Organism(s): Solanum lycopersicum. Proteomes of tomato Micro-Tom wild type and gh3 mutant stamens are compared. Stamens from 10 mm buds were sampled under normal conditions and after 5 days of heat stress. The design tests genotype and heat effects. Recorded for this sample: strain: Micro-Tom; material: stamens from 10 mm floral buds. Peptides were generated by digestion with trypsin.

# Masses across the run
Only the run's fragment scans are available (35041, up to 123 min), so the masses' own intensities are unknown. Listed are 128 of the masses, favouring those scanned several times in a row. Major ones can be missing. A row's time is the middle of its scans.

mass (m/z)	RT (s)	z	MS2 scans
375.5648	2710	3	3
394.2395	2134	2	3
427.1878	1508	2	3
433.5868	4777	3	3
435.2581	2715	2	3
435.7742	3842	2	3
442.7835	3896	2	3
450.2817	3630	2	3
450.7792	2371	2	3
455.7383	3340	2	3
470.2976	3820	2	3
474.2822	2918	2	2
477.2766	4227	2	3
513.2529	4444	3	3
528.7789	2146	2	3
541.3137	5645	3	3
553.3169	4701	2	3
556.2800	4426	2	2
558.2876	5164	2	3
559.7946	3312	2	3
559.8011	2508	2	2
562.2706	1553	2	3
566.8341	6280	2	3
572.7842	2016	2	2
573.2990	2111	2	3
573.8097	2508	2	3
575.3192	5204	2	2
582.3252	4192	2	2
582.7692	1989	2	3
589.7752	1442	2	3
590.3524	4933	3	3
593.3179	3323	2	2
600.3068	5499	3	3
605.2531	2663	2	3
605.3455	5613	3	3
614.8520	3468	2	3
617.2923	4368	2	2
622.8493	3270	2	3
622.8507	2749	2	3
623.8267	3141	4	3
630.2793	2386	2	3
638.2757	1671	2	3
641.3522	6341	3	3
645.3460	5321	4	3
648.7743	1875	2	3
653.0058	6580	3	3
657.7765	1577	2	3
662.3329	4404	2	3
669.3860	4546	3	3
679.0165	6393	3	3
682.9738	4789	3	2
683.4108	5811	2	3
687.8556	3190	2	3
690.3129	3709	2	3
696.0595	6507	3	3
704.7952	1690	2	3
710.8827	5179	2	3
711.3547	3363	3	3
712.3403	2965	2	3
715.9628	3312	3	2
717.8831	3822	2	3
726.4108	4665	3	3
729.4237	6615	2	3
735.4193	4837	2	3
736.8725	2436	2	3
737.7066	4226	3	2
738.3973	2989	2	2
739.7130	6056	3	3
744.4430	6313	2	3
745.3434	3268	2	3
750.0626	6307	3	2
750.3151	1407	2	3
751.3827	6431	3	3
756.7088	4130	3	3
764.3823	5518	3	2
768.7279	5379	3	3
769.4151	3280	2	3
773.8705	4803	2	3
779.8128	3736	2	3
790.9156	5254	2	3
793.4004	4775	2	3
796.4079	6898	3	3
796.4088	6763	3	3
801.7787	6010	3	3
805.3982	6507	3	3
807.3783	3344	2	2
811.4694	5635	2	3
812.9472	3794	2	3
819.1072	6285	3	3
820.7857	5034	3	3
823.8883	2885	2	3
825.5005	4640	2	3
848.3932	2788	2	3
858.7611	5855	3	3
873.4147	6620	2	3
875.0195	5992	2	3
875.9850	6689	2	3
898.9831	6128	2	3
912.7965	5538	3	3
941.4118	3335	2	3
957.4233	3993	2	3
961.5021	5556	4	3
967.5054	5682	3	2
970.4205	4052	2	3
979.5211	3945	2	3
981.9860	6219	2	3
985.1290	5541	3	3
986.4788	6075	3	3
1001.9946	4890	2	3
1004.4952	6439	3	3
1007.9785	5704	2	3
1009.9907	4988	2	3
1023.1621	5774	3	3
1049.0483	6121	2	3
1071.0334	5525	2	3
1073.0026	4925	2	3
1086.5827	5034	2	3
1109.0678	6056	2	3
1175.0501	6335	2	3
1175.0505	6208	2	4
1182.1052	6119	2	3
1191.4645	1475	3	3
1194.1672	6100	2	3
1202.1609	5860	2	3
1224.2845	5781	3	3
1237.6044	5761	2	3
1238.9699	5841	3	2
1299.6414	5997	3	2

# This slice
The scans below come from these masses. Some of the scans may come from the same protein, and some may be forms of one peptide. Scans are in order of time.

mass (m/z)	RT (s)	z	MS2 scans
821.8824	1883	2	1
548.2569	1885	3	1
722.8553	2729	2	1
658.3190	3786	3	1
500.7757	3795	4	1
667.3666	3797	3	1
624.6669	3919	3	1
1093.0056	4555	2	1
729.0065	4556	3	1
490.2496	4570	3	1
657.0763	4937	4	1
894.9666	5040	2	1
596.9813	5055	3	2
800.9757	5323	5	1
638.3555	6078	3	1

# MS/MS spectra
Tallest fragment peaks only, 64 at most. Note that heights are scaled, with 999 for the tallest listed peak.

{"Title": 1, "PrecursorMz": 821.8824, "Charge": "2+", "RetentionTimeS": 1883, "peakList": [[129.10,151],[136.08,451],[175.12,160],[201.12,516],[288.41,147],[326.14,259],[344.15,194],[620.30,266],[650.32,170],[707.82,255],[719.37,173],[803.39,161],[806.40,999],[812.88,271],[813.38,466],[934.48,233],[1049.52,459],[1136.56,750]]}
Assigned peaks: y(1) +R 175.12; y(5) 620.30; y(6) +V 719.37; y(7) +S 806.40; y(8) +K 934.48; y(9) +D 1049.52; y(10) +S 1136.56; y(11)++ +Y 650.32; y(12)++ +D 707.82; b(3) +EVD 344.15; b(3)-H2O 326.14; a(2) 201.12; parent-H2O++ 812.88; parent-NH3++ 813.38; Y immonium 136.08
Ranking:
- EVDYSDKSVTENTR 0.99

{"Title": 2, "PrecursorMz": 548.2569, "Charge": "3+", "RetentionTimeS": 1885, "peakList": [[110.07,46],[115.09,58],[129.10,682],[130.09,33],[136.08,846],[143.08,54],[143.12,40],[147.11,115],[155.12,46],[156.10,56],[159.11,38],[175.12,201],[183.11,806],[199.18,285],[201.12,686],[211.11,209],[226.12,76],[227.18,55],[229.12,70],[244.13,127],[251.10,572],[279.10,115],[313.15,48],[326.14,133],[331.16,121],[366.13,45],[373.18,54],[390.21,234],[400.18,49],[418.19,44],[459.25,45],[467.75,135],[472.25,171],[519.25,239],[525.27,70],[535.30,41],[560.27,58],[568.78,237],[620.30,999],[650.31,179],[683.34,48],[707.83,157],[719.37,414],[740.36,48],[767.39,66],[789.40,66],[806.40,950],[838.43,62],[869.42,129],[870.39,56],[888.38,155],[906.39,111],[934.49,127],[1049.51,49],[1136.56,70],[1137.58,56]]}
The same neutral mass as scan 1, at another charge and at about the same time. Recurring here: scan 1's y(5), y(6), y(7), y(8), y(9), y(10), y(11)++ and y(12)++.
Assigned peaks: y(1) +R 175.12; y(3) +NT 390.21; y(4) +E 519.25; y(5) +T 620.30; y(6) +V 719.37; y(7) +S 806.40; y(8) +K 934.49; y(8)++ 467.75; y(9) +D 1049.51; y(9)++ 525.27; y(10) +S 1136.56; y(10)++ 568.78; y(11)++ +Y 650.31; y(12)++ +D 707.83; b(2) +EV 229.12; y(3)-NH3 373.18; y(10)-NH3++ 560.27; b(2)-H2O 211.11; b(3)-H2O 326.14; b(8)-H2O 906.39; a(2) 201.12; DK internal 244.13; YS internal 251.10; DY internal 279.10; SDK-H2O internal 313.15; SDK internal 331.16; SDKS internal 418.19; Y immonium 136.08
Ranking:
- EVDYSDKSVTENTR 0.99

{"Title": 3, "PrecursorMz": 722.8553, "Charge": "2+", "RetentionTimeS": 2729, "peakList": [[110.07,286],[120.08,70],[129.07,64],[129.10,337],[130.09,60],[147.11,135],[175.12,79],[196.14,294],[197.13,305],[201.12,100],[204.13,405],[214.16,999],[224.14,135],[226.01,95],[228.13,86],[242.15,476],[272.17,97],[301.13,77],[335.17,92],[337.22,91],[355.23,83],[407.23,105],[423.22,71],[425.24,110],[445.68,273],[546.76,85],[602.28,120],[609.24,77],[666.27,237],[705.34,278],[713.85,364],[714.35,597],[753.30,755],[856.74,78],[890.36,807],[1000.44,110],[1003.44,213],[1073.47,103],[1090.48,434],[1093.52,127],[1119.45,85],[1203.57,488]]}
Assigned peaks: y(1) +K 147.11; y(2) +G 204.13; y(3) +M 335.17; y(5) +C(+57.02)N 609.24; y(6) +G 666.27; y(7) +S 753.30; y(8) +H 890.36; y(8)++ 445.68; y(9) +L 1003.44; y(10) +S 1090.48; y(11) +L 1203.57; y(11)++ 602.28; b(2) +QI 242.15; b(3) +L 355.23; y(1)-H2O 129.10; y(1)-NH3 130.09; y(10)-NH3 1073.47; b(2)-H2O 224.14; b(3)-H2O 337.22; b(4)-NH3 425.24; b(10)-NH3 1093.52; b(10)-H2O++ 546.76; a(2) 214.16; parent-H2O++ 713.85; parent-NH3++ 714.35; LS internal 201.12; H immonium 110.07
Ranking:
- QILSLHSGC(+57.02)NMGK 0.99

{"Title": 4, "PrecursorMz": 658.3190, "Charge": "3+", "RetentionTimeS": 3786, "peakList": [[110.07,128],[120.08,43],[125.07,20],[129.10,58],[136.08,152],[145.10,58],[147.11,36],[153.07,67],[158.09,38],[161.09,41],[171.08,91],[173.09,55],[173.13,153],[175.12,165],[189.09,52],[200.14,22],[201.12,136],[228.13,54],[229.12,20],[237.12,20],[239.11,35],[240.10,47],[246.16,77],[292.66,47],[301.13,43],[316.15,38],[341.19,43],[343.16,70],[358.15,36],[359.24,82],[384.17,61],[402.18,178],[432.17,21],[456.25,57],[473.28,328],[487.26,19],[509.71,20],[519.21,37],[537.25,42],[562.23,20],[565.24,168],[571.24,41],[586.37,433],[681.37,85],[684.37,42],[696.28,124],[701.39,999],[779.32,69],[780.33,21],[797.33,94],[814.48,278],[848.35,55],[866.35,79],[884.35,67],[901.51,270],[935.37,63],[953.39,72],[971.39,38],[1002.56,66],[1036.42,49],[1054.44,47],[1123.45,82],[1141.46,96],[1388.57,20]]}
Assigned peaks: y(1) +R 175.12; y(2) +A 246.16; y(3) +L 359.24; y(4) +N 473.28; y(5) +I 586.37; y(6) +D 701.39; y(7) +I 814.48; y(8) +S 901.51; y(9) +T 1002.56; b(3) +YTH 402.18; b(4) +Y 565.24; b(5) +M 696.28; b(6) +T 797.33; b(8) +SS 971.39; y(1)-NH3 158.09; y(4)-NH3 456.25; y(6)-NH3 684.37; b(3)-H2O 384.17; b(6)-H2O 779.32; b(7)-H2O 866.35; b(8)-H2O 953.39; b(9)-H2O 1054.44; b(10)-H2O 1141.46; b(10)-H2O++ 571.24; a(2) 237.12; a(4) 537.25; TS-CO internal 161.09; TS-H2O internal 171.08; SI-CO internal 173.13; TS internal 189.09; IN-CO internal 200.14; SI internal 201.12; IN internal 228.13; ID internal 229.12; TH internal 239.11; HY internal 301.13; SID internal 316.15; DIN internal 343.16; HYM internal 432.17; H immonium 110.07; Y immonium 136.08
Ranking:
- YTHYMTSSTSIDINLAR 0.99

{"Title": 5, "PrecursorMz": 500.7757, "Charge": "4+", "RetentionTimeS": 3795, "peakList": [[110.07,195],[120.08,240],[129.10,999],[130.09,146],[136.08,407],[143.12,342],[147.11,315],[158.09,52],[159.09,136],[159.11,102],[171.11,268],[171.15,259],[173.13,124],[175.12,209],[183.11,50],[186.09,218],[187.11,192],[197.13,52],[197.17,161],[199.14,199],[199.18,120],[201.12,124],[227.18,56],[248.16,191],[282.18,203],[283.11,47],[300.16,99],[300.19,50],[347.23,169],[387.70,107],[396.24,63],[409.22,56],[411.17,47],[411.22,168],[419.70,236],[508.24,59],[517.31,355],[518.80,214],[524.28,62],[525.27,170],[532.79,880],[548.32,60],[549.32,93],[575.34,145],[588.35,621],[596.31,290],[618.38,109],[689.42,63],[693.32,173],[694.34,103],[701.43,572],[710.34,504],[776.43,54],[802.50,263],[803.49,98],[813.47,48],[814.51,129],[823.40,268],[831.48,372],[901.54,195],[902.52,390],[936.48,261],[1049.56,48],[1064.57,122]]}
Assigned peaks: y(1) +K 147.11; y(2) +T 248.16; y(3) +Y 411.22; y(4) +N 525.27; y(5) +A 596.31; y(6) +N 710.34; b(7)++ 396.24; b(10) +SGE 1064.57; b(10)++ 532.79; y(1)-H2O 129.10; y(1)-NH3 130.09; y(4)-NH3 508.24; y(6)-NH3 693.32; b(10)-NH3++ 524.28; IDA internal 300.16; AIHS internal 409.22; H immonium 110.07; Y immonium 136.08
Ranking:
- KIIDAIHSGELLNANYTK 0.99
Likely co-fragmented peptide: VVLAASIISK, charge 2, m/z 500.82; its peaks: b(2) 199.14; y(3) 347.23; y(6) 618.38; y(7) 689.42; y(8) 802.50

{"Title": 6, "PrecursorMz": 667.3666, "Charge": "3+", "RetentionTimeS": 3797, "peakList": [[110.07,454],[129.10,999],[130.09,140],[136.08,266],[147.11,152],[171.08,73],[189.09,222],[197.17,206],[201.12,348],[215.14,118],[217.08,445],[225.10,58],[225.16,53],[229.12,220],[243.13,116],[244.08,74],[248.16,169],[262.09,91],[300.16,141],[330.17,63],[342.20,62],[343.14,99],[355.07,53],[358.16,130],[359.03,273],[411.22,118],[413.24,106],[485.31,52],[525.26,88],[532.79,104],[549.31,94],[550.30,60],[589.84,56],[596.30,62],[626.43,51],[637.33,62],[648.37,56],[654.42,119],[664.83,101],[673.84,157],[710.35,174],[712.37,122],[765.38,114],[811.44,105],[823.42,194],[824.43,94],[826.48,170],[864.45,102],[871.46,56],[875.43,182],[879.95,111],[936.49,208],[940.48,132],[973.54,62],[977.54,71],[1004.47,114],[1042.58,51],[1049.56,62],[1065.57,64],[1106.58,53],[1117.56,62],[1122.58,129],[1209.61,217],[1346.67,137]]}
Same neutral mass as scan 5, in a different charge state and at about the same time. Shared peaks include scan 5's b(10)++, y(1), y(2), y(3), y(4), y(5) and y(6).
Assigned peaks: y(1) +K 147.11; y(2) +T 248.16; y(3) +Y 411.22; y(4) +N 525.26; y(5) +A 596.30; y(6) +N 710.35; y(7) +L 823.42; y(9) +EL 1065.57; y(10) +G 1122.58; y(11) +S 1209.61; y(12) +H 1346.67; y(12)++ 673.84; y(16)++ 879.95; y(17)++ +I 936.49; b(6) 654.42; b(10)++ 532.79; y(1)-H2O 129.10; y(1)-NH3 130.09; y(12)-H2O++ 664.83; y(16)-NH3++ 871.46; b(2)-NH3 225.16; IDA internal 300.16; IID internal 342.20; IIDA internal 413.24; H immonium 110.07; Y immonium 136.08
Ranking:
- KIIDAIHSGELLNANYTK 0.99
Likely co-fragmented peptide: SEIEYYAM(+15.99)LAK, charge 2, m/z 667.32; its peaks: b(2) 217.08; b(3) 330.17; y(5) 549.31; y(6) 712.37; y(7) 875.43; y(8) 1004.47; y(9) 1117.56

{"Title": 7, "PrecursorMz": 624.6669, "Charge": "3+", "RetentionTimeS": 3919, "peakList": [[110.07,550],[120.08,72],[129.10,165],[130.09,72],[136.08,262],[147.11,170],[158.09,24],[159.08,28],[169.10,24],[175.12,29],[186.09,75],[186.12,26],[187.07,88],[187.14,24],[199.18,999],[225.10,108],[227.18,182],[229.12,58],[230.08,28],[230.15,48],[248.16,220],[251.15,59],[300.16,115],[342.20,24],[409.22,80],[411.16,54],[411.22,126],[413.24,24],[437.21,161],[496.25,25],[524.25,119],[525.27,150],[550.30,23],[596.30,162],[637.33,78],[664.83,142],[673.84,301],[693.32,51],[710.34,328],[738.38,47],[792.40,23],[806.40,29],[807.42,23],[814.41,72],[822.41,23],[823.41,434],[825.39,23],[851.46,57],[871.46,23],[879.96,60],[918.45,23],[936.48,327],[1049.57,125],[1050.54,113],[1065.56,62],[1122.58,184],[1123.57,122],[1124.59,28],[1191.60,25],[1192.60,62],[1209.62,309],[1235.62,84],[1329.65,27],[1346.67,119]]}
Compared with scan 5, the neutral mass is about 128.09 Da lighter. Shared peaks include scan 5's y(1), y(2), y(3), y(4), y(5) and y(6). Shifted by that mass: that scan's b(10) to 936.48 (b(9) here).
Assigned peaks: y(1) +K 147.11; y(2) +T 248.16; y(3) +Y 411.22; y(4) +N 525.27; y(5) +A 596.30; y(6) +N 710.34; y(9) +ELL 1065.56; y(10) +G 1122.58; y(11) +S 1209.62; y(12) +H 1346.67; y(12)++ 673.84; y(15)++ +DAI 823.41; y(16)++ +I 879.96; b(2) +II 227.18; b(3) +D 342.20; b(4) +A 413.24; b(9) 936.48; b(10) +L 1049.57; y(1)-H2O 129.10; y(1)-NH3 130.09; y(2)-H2O 230.15; y(6)-NH3 693.32; y(7)-NH3 806.40; y(11)-H2O 1191.60; y(11)-NH3 1192.60; y(12)-NH3 1329.65; y(12)-H2O++ 664.83; y(15)-H2O++ 814.41; a(2) 199.18; NA-CO internal 158.09; DA-CO internal 159.08; NA internal 186.09; DA internal 187.07; HS internal 225.10; ID internal 229.12; IH internal 251.15; IDA internal 300.16; AIHS internal 409.22; HSGE internal 411.16; DAIH internal 437.21; H immonium 110.07; Y immonium 136.08
Ranking:
- IIDAIHSGELLNANYTK 0.99

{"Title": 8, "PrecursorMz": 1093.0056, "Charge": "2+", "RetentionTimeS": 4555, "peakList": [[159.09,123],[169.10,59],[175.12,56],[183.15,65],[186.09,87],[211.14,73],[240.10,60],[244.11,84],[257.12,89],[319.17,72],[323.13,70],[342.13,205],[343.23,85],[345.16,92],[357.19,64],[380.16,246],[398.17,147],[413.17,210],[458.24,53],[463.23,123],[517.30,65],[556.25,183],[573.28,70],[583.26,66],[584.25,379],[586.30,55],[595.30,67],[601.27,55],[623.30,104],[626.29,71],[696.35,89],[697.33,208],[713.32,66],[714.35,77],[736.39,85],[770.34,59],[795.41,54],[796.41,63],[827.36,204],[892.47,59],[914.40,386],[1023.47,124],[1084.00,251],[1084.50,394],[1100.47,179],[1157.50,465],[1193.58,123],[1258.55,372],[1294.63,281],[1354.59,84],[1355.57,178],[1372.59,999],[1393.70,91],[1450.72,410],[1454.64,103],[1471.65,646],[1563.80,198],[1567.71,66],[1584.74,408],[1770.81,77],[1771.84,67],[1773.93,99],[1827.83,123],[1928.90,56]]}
Assigned peaks: y(1) +R 175.12; y(3) +GS 319.17; y(5) +GS 463.23; y(6) +Y 626.29; y(7) +S 713.32; y(8) +G 770.34; y(9) +G 827.36; y(10) +S 914.40; y(11) +W 1100.47; y(12) +G 1157.50; y(13) +T 1258.55; y(14) +N 1372.59; y(15) +V 1471.65; y(16) +L 1584.74; y(17) +W 1770.81; y(18) +G 1827.83; y(19) +T 1928.90; b(2) +QG 186.09; b(3) +A 257.12; b(6) +TGW 601.27; b(7) +L 714.35; y(14)-NH3 1355.57; y(16)-NH3 1567.71; b(3)-NH3 240.10; b(5)-NH3 398.17; b(6)-H2O 583.26; b(6)-NH3 584.25; b(7)-H2O 696.35; b(7)-NH3 697.33; b(8)-H2O 795.41; a(6) 573.28; parent-H2O++ 1084.00; parent-NH3++ 1084.50; GW internal 244.11; TGW internal 345.16; GWL internal 357.19; TGWL internal 458.24; W immonium 159.09
Ranking:
- QGATGWLVNTGWSGGSYGSGSR 0.99

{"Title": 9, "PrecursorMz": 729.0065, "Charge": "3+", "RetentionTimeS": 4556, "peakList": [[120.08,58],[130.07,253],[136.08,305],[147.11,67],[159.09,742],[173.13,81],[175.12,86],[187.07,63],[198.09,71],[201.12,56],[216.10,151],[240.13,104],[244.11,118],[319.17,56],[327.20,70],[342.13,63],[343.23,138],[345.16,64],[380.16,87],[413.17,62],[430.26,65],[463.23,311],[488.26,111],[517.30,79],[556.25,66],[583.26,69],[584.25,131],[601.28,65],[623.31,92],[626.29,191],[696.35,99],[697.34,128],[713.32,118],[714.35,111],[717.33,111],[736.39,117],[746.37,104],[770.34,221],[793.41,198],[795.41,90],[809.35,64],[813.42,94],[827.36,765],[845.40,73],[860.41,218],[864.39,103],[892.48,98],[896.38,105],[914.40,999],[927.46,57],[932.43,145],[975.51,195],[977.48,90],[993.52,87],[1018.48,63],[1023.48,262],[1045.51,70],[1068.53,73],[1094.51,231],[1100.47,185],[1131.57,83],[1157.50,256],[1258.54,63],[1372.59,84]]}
Same neutral mass as scan 8, at another charge and at about the same time. Recurring here: that scan's y(7), y(8), y(9), y(10), y(11), y(12), y(13) and y(14).
Assigned peaks: y(1) +R 175.12; y(3) +GS 319.17; y(5) +GS 463.23; y(6) +Y 626.29; y(7) +S 713.32; y(8) +G 770.34; y(9) +G 827.36; y(10) +S 914.40; y(11) +W 1100.47; y(12) +G 1157.50; y(13) +T 1258.54; y(14) +N 1372.59; b(6) 601.28; b(7) +L 714.35; b(8) +V 813.42; b(9) +N 927.46; y(9)-H2O 809.35; y(10)-H2O 896.38; b(6)-H2O 583.26; b(6)-NH3 584.25; b(7)-H2O 696.35; b(7)-NH3 697.34; b(8)-H2O 795.41; NT-H2O internal 198.09; NT internal 216.10; GW internal 244.11; LVN internal 327.20; TGW internal 345.16; Y immonium 136.08; W immonium 159.09
Ranking:
- QGATGWLVNTGWSGGSYGSGSR 0.99

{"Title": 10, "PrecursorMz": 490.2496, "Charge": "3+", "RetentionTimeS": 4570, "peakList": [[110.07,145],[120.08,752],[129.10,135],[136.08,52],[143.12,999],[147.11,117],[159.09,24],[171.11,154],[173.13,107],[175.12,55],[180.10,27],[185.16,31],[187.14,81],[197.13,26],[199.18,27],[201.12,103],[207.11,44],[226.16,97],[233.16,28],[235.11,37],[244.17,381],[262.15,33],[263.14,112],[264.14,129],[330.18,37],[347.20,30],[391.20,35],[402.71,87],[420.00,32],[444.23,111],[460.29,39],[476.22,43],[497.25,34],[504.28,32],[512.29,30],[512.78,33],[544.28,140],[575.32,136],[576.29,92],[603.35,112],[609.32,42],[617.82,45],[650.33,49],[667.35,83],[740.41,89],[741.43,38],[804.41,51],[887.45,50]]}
Assigned peaks: y(1) +K 147.11; y(2) +P 244.17; y(3) +M(+15.99) 391.20; y(4) +L 504.28; y(5) +Y 667.35; y(6) +H 804.41; y(6)++ 402.71; y(7)++ +M(+15.99) 476.22; y(9)++ +SL 576.29; b(2) +GL 171.11; y(1)-H2O 129.10; y(2)-H2O 226.16; y(5)-CH4SO 603.35; y(5)-NH3 650.33; y(6)-CH4SO 740.41; y(7)-CH4SO 887.45; y(7)-CH4SO++ 444.23; y(9)-CH4SO++ 544.28; a(2) 143.12; SL-CO internal 173.13; SL internal 201.12; FS-CO internal 207.11; FS internal 235.11; H immonium 110.07; F immonium 120.08; Y immonium 136.08
Ranking:
- GLFSLM(+15.99)HYLM(+15.99)PK 0.99

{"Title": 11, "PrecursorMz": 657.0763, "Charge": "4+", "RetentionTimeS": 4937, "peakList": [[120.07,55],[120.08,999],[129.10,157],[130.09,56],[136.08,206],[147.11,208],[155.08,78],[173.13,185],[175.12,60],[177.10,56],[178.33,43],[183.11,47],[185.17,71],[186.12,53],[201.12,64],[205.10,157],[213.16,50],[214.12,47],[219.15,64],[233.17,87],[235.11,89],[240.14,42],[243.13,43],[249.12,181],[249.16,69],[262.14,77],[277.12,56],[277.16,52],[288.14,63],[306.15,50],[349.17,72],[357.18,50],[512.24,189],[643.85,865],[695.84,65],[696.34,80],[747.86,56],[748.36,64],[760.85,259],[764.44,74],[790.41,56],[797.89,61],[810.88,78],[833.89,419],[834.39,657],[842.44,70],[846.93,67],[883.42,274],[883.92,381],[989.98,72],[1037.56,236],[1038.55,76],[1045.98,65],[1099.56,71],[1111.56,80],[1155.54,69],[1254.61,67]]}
Assigned peaks: y(1) +K 147.11; y(2) +D 262.14; y(3) +S 349.17; y(4) +Y 512.24; y(11)++ 695.84; y(13)++ +FE 833.89; y(14)++ +V 883.42; y(16)++ +NV 989.98; b(2) +FG 205.10; b(3) +T 306.15; y(1)-H2O 129.10; y(1)-NH3 130.09; y(17)-NH3++ 1045.98; b(3)-H2O 288.14; b(8)-H2O 842.44; a(2) 177.10; LEN internal 357.18; F immonium 120.08; Y immonium 136.08; y(11)++ M+1 696.34; y(13)++ M+1 834.39; y(14)++ M+1 883.92
Ranking:
- FGTVLENVVFEEHIREVDYSDK 0.90

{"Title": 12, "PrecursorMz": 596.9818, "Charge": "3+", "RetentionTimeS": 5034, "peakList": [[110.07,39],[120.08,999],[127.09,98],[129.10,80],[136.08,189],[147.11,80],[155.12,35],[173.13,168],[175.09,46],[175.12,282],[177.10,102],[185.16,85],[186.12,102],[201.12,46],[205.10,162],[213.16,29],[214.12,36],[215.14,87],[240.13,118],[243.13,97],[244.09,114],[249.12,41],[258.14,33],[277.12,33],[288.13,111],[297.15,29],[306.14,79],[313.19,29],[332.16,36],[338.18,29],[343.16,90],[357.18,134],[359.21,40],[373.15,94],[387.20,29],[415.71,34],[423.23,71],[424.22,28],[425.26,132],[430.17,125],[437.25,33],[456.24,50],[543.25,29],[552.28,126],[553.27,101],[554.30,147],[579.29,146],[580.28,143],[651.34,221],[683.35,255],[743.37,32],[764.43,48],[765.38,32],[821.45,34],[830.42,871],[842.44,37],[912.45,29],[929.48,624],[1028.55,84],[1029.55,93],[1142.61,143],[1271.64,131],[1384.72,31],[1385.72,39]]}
Compared with scan 11, this peptide measures about 836.35 Da lighter. The peaks in common include scan 11's b(2) and b(3). Shifted by that mass, divided by the ion's charge: that scan's y(13)++ to 415.71 (y(6)++ here).
Assigned peaks: y(1) +R 175.12; y(3) +HI 425.26; y(4) +E 554.30; y(5) +E 683.35; y(6) +F 830.42; y(6)++ 415.71; y(7) +V 929.48; y(8) +V 1028.55; y(9) +N 1142.61; y(10) +E 1271.64; y(11) +L 1384.72; b(2) +FG 205.10; b(3) +T 306.14; y(7)-NH3 912.45; y(7)-H2O++ 456.24; b(3)-H2O 288.13; b(4)-H2O 387.20; b(7)-H2O 743.37; b(8)-H2O 842.44; a(2) 177.10; TV-CO internal 173.13; VL-CO internal 185.16; NV-CO internal 186.12; TV internal 201.12; VL internal 213.16; NV internal 214.12; LE-CO internal 215.14; GTV-H2O internal 240.13; LE internal 243.13; EN internal 244.09; FE-CO internal 249.12; GTV internal 258.14; FE internal 277.12; NVV internal 313.19; ENV internal 343.16; LEN internal 357.18; H immonium 110.07; F immonium 120.08; y(8) M+1 1029.55; y(11) M+1 1385.72
Ranking:
- FGTVLENVVFEEHIR 0.99

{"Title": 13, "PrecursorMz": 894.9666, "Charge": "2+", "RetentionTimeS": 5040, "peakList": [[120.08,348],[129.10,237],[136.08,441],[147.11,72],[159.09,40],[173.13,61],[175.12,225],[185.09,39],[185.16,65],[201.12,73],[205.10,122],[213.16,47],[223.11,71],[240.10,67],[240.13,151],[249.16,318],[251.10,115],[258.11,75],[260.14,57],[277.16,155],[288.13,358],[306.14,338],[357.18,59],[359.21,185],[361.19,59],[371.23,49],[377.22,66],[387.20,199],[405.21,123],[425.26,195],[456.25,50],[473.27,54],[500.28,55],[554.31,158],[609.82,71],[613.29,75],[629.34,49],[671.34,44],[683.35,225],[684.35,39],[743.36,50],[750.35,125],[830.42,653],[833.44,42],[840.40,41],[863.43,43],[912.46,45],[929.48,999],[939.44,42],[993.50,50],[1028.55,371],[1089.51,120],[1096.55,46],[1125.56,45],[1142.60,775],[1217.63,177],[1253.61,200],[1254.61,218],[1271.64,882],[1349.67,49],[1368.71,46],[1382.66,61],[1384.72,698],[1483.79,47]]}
Same neutral mass as scan 12, at another charge and at about the same time. The peaks in common include that scan's y(4), y(5), y(6), y(7), y(8), y(9), y(10) and y(11).
Assigned peaks: y(1) +R 175.12; y(3) +HI 425.26; y(4) +E 554.31; y(5) +E 683.35; y(6) +F 830.42; y(7) +V 929.48; y(8) +V 1028.55; y(9) +N 1142.60; y(10) +E 1271.64; y(11) +L 1384.72; y(12) +V 1483.79; b(2) +FG 205.10; b(3) +T 306.14; b(4) +V 405.21; y(7)-NH3 912.46; y(9)-NH3 1125.56; y(10)-NH3 1254.61; b(3)-H2O 288.13; b(4)-H2O 387.20; b(5)-H2O 500.28; a(4) 377.22; TV-CO internal 173.13; VL-CO internal 185.16; TV internal 201.12; VL internal 213.16; LEN internal 357.18; GTVL internal 371.23; VLEN internal 456.25; F immonium 120.08
Ranking:
- FGTVLENVVFEEHIR 0.99

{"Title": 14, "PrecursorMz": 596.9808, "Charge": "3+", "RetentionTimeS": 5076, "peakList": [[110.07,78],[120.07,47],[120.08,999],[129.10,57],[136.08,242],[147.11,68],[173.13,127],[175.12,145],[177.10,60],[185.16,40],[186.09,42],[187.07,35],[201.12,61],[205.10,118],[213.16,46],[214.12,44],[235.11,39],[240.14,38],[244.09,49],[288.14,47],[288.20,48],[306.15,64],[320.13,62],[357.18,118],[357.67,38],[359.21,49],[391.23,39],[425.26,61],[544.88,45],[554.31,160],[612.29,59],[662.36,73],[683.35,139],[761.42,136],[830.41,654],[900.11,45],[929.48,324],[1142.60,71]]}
Same neutral mass as scan 13, in a different charge state. Recurring here: that scan's b(3), y(1), y(3), y(4), y(5), y(6), y(7) and y(9).
Assigned peaks: y(1) +R 175.12; y(2) +I 288.20; y(3) +H 425.26; y(4) +E 554.31; y(5) +E 683.35; y(6) +F 830.41; y(7) +V 929.48; y(9) +NV 1142.60; b(2) +FG 205.10; b(3) +T 306.15; b(3)-H2O 288.14; a(2) 177.10; TV-CO internal 173.13; VL-CO internal 185.16; TV internal 201.12; VL internal 213.16; NV internal 214.12; EN internal 244.09; LEN internal 357.18; H immonium 110.07; F immonium 120.08
Ranking:
- FGTVLENVVFEEHIR 0.99

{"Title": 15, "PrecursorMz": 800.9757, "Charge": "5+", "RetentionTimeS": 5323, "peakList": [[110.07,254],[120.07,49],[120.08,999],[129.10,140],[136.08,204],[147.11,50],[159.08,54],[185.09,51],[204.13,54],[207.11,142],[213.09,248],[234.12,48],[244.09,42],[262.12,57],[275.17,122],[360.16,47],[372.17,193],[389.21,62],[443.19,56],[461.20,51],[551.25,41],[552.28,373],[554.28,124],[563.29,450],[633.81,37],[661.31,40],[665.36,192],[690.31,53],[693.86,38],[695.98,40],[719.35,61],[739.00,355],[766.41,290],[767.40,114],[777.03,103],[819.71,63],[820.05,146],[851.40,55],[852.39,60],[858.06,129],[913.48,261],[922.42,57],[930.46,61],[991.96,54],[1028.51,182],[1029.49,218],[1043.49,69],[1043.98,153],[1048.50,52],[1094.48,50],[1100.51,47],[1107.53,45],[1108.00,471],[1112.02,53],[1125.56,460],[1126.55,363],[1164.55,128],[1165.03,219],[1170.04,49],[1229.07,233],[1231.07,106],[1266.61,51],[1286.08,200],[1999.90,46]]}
Assigned peaks: y(1) +K 147.11; y(2) +G 204.13; y(3) +A 275.17; y(4) +N 389.21; y(5) +Y 552.28; y(6) +I 665.36; y(7) +T 766.41; y(8) +F 913.48; y(9) +D 1028.51; y(10) +P 1125.56; y(10)++ 563.29; b(3) +AYH 372.17; b(6) +SLF 719.35; b(9)++ +MHN 551.25; b(17)++ 1043.49; b(17)+++ 695.98; b(18)++ +E 1108.00; b(18)+++ 739.00; b(19)++ +L 1164.55; b(20)++ +E 1229.07; b(20)+++ 819.71; b(21)++ +N 1286.08; y(1)-H2O 129.10; y(10)-H2O 1107.53; y(12)-NH3 1266.61; y(12)-NH3++ 633.81; b(5)-H2O 554.28; a(2) 207.11; GT internal 159.08; PD-CO internal 185.09; PD internal 213.09; NF-CO internal 234.12; EN internal 244.09; NF internal 262.12; PDF internal 360.16; TPDF internal 461.20; H immonium 110.07; F immonium 120.08; Y immonium 136.08; b(20)+++ M+1 820.05; b(17)++ M+1 1043.98
Ranking:
- AYHSLFMHNMC(+57.02)IRPTPEELENFGTPDFTIYNAGK 0.99

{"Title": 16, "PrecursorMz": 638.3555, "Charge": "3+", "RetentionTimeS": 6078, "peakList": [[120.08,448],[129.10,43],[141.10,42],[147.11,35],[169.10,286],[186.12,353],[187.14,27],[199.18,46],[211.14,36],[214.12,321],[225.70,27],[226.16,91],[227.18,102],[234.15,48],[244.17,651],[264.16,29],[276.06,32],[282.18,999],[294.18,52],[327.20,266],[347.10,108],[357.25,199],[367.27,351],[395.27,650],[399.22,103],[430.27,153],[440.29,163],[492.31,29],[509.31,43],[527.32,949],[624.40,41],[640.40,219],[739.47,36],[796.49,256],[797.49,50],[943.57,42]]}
Assigned peaks: y(1) +K 147.11; y(2) +S 234.15; y(4) +PV 430.27; y(5) +P 527.32; y(5)++ 264.16; y(6) +L 640.40; y(7) +V 739.47; y(8) +G 796.49; y(9) +F 943.57; b(2) +NV 214.12; b(3) +I 327.20; b(4) +L 440.29; b(6) +LA 624.40; y(1)-H2O 129.10; y(5)-H2O 509.31; a(2) 186.12; IL-CO internal 199.18; LP internal 211.14; IL internal 227.18; C(+57.02)D internal 276.06; PPV internal 294.18; AC(+57.02)D internal 347.10; F immonium 120.08
Ranking:
- NVILLAC(+57.02)DAFGVLPPVSK 0.99

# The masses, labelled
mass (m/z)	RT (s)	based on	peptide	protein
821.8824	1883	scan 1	EVDYSDKSVTENTR	phosphoenolpyruvate carboxykinase (ATP) (A0A3Q7JCG7)
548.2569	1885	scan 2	EVDYSDKSVTENTR	phosphoenolpyruvate carboxykinase (ATP) (A0A3Q7JCG7)
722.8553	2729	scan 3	QILSLHSGC(+57.02)NMGK	phosphoenolpyruvate carboxykinase (ATP) (A0A3Q7JCG7)
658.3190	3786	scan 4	YTHYMTSSTSIDINLAR	phosphoenolpyruvate carboxykinase (ATP) (A0A3Q7JCG7)
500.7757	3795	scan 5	KIIDAIHSGELLNANYTK	phosphoenolpyruvate carboxykinase (ATP) (A0A3Q7JCG7)
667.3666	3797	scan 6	KIIDAIHSGELLNANYTK	phosphoenolpyruvate carboxykinase (ATP) (A0A3Q7JCG7)
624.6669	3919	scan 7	IIDAIHSGELLNANYTK	phosphoenolpyruvate carboxykinase (ATP) (A0A3Q7JCG7)
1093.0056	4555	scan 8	QGATGWLVNTGWSGGSYGSGSR	phosphoenolpyruvate carboxykinase (ATP) (A0A3Q7JCG7)
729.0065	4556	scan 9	QGATGWLVNTGWSGGSYGSGSR	phosphoenolpyruvate carboxykinase (ATP) (A0A3Q7JCG7)
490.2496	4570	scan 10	GLFSLM(+15.99)HYLM(+15.99)PK	phosphoenolpyruvate carboxykinase (ATP) (A0A3Q7JCG7)
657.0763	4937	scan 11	FGTVLENVVFEEHIREVDYSDK	phosphoenolpyruvate carboxykinase (ATP) (A0A3Q7JCG7)
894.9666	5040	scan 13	FGTVLENVVFEEHIR	phosphoenolpyruvate carboxykinase (ATP) (A0A3Q7JCG7)
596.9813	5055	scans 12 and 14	FGTVLENVVFEEHIR	phosphoenolpyruvate carboxykinase (ATP) (A0A3Q7JCG7)
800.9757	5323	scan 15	AYHSLFMHNMC(+57.02)IRPTPEELENFGTPDFTIYNAGK	phosphoenolpyruvate carboxykinase (ATP) (A0A3Q7JCG7)
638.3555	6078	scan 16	NVILLAC(+57.02)DAFGVLPPVSK	phosphoenolpyruvate carboxykinase (ATP) (A0A3Q7JCG7)

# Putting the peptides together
- Scans 1, 2, 3, 4, 5, 6, 7, 8, 9, 10, 11, 12, 13, 14, 15 and 16: 11 peptides of phosphoenolpyruvate carboxykinase (ATP) (A0A3Q7JCG7). These scans cover residues 240-273, 279-295, 312-323, 325-337, 404-432, 454-471, 530-551 and 559-576 of its 648 residues.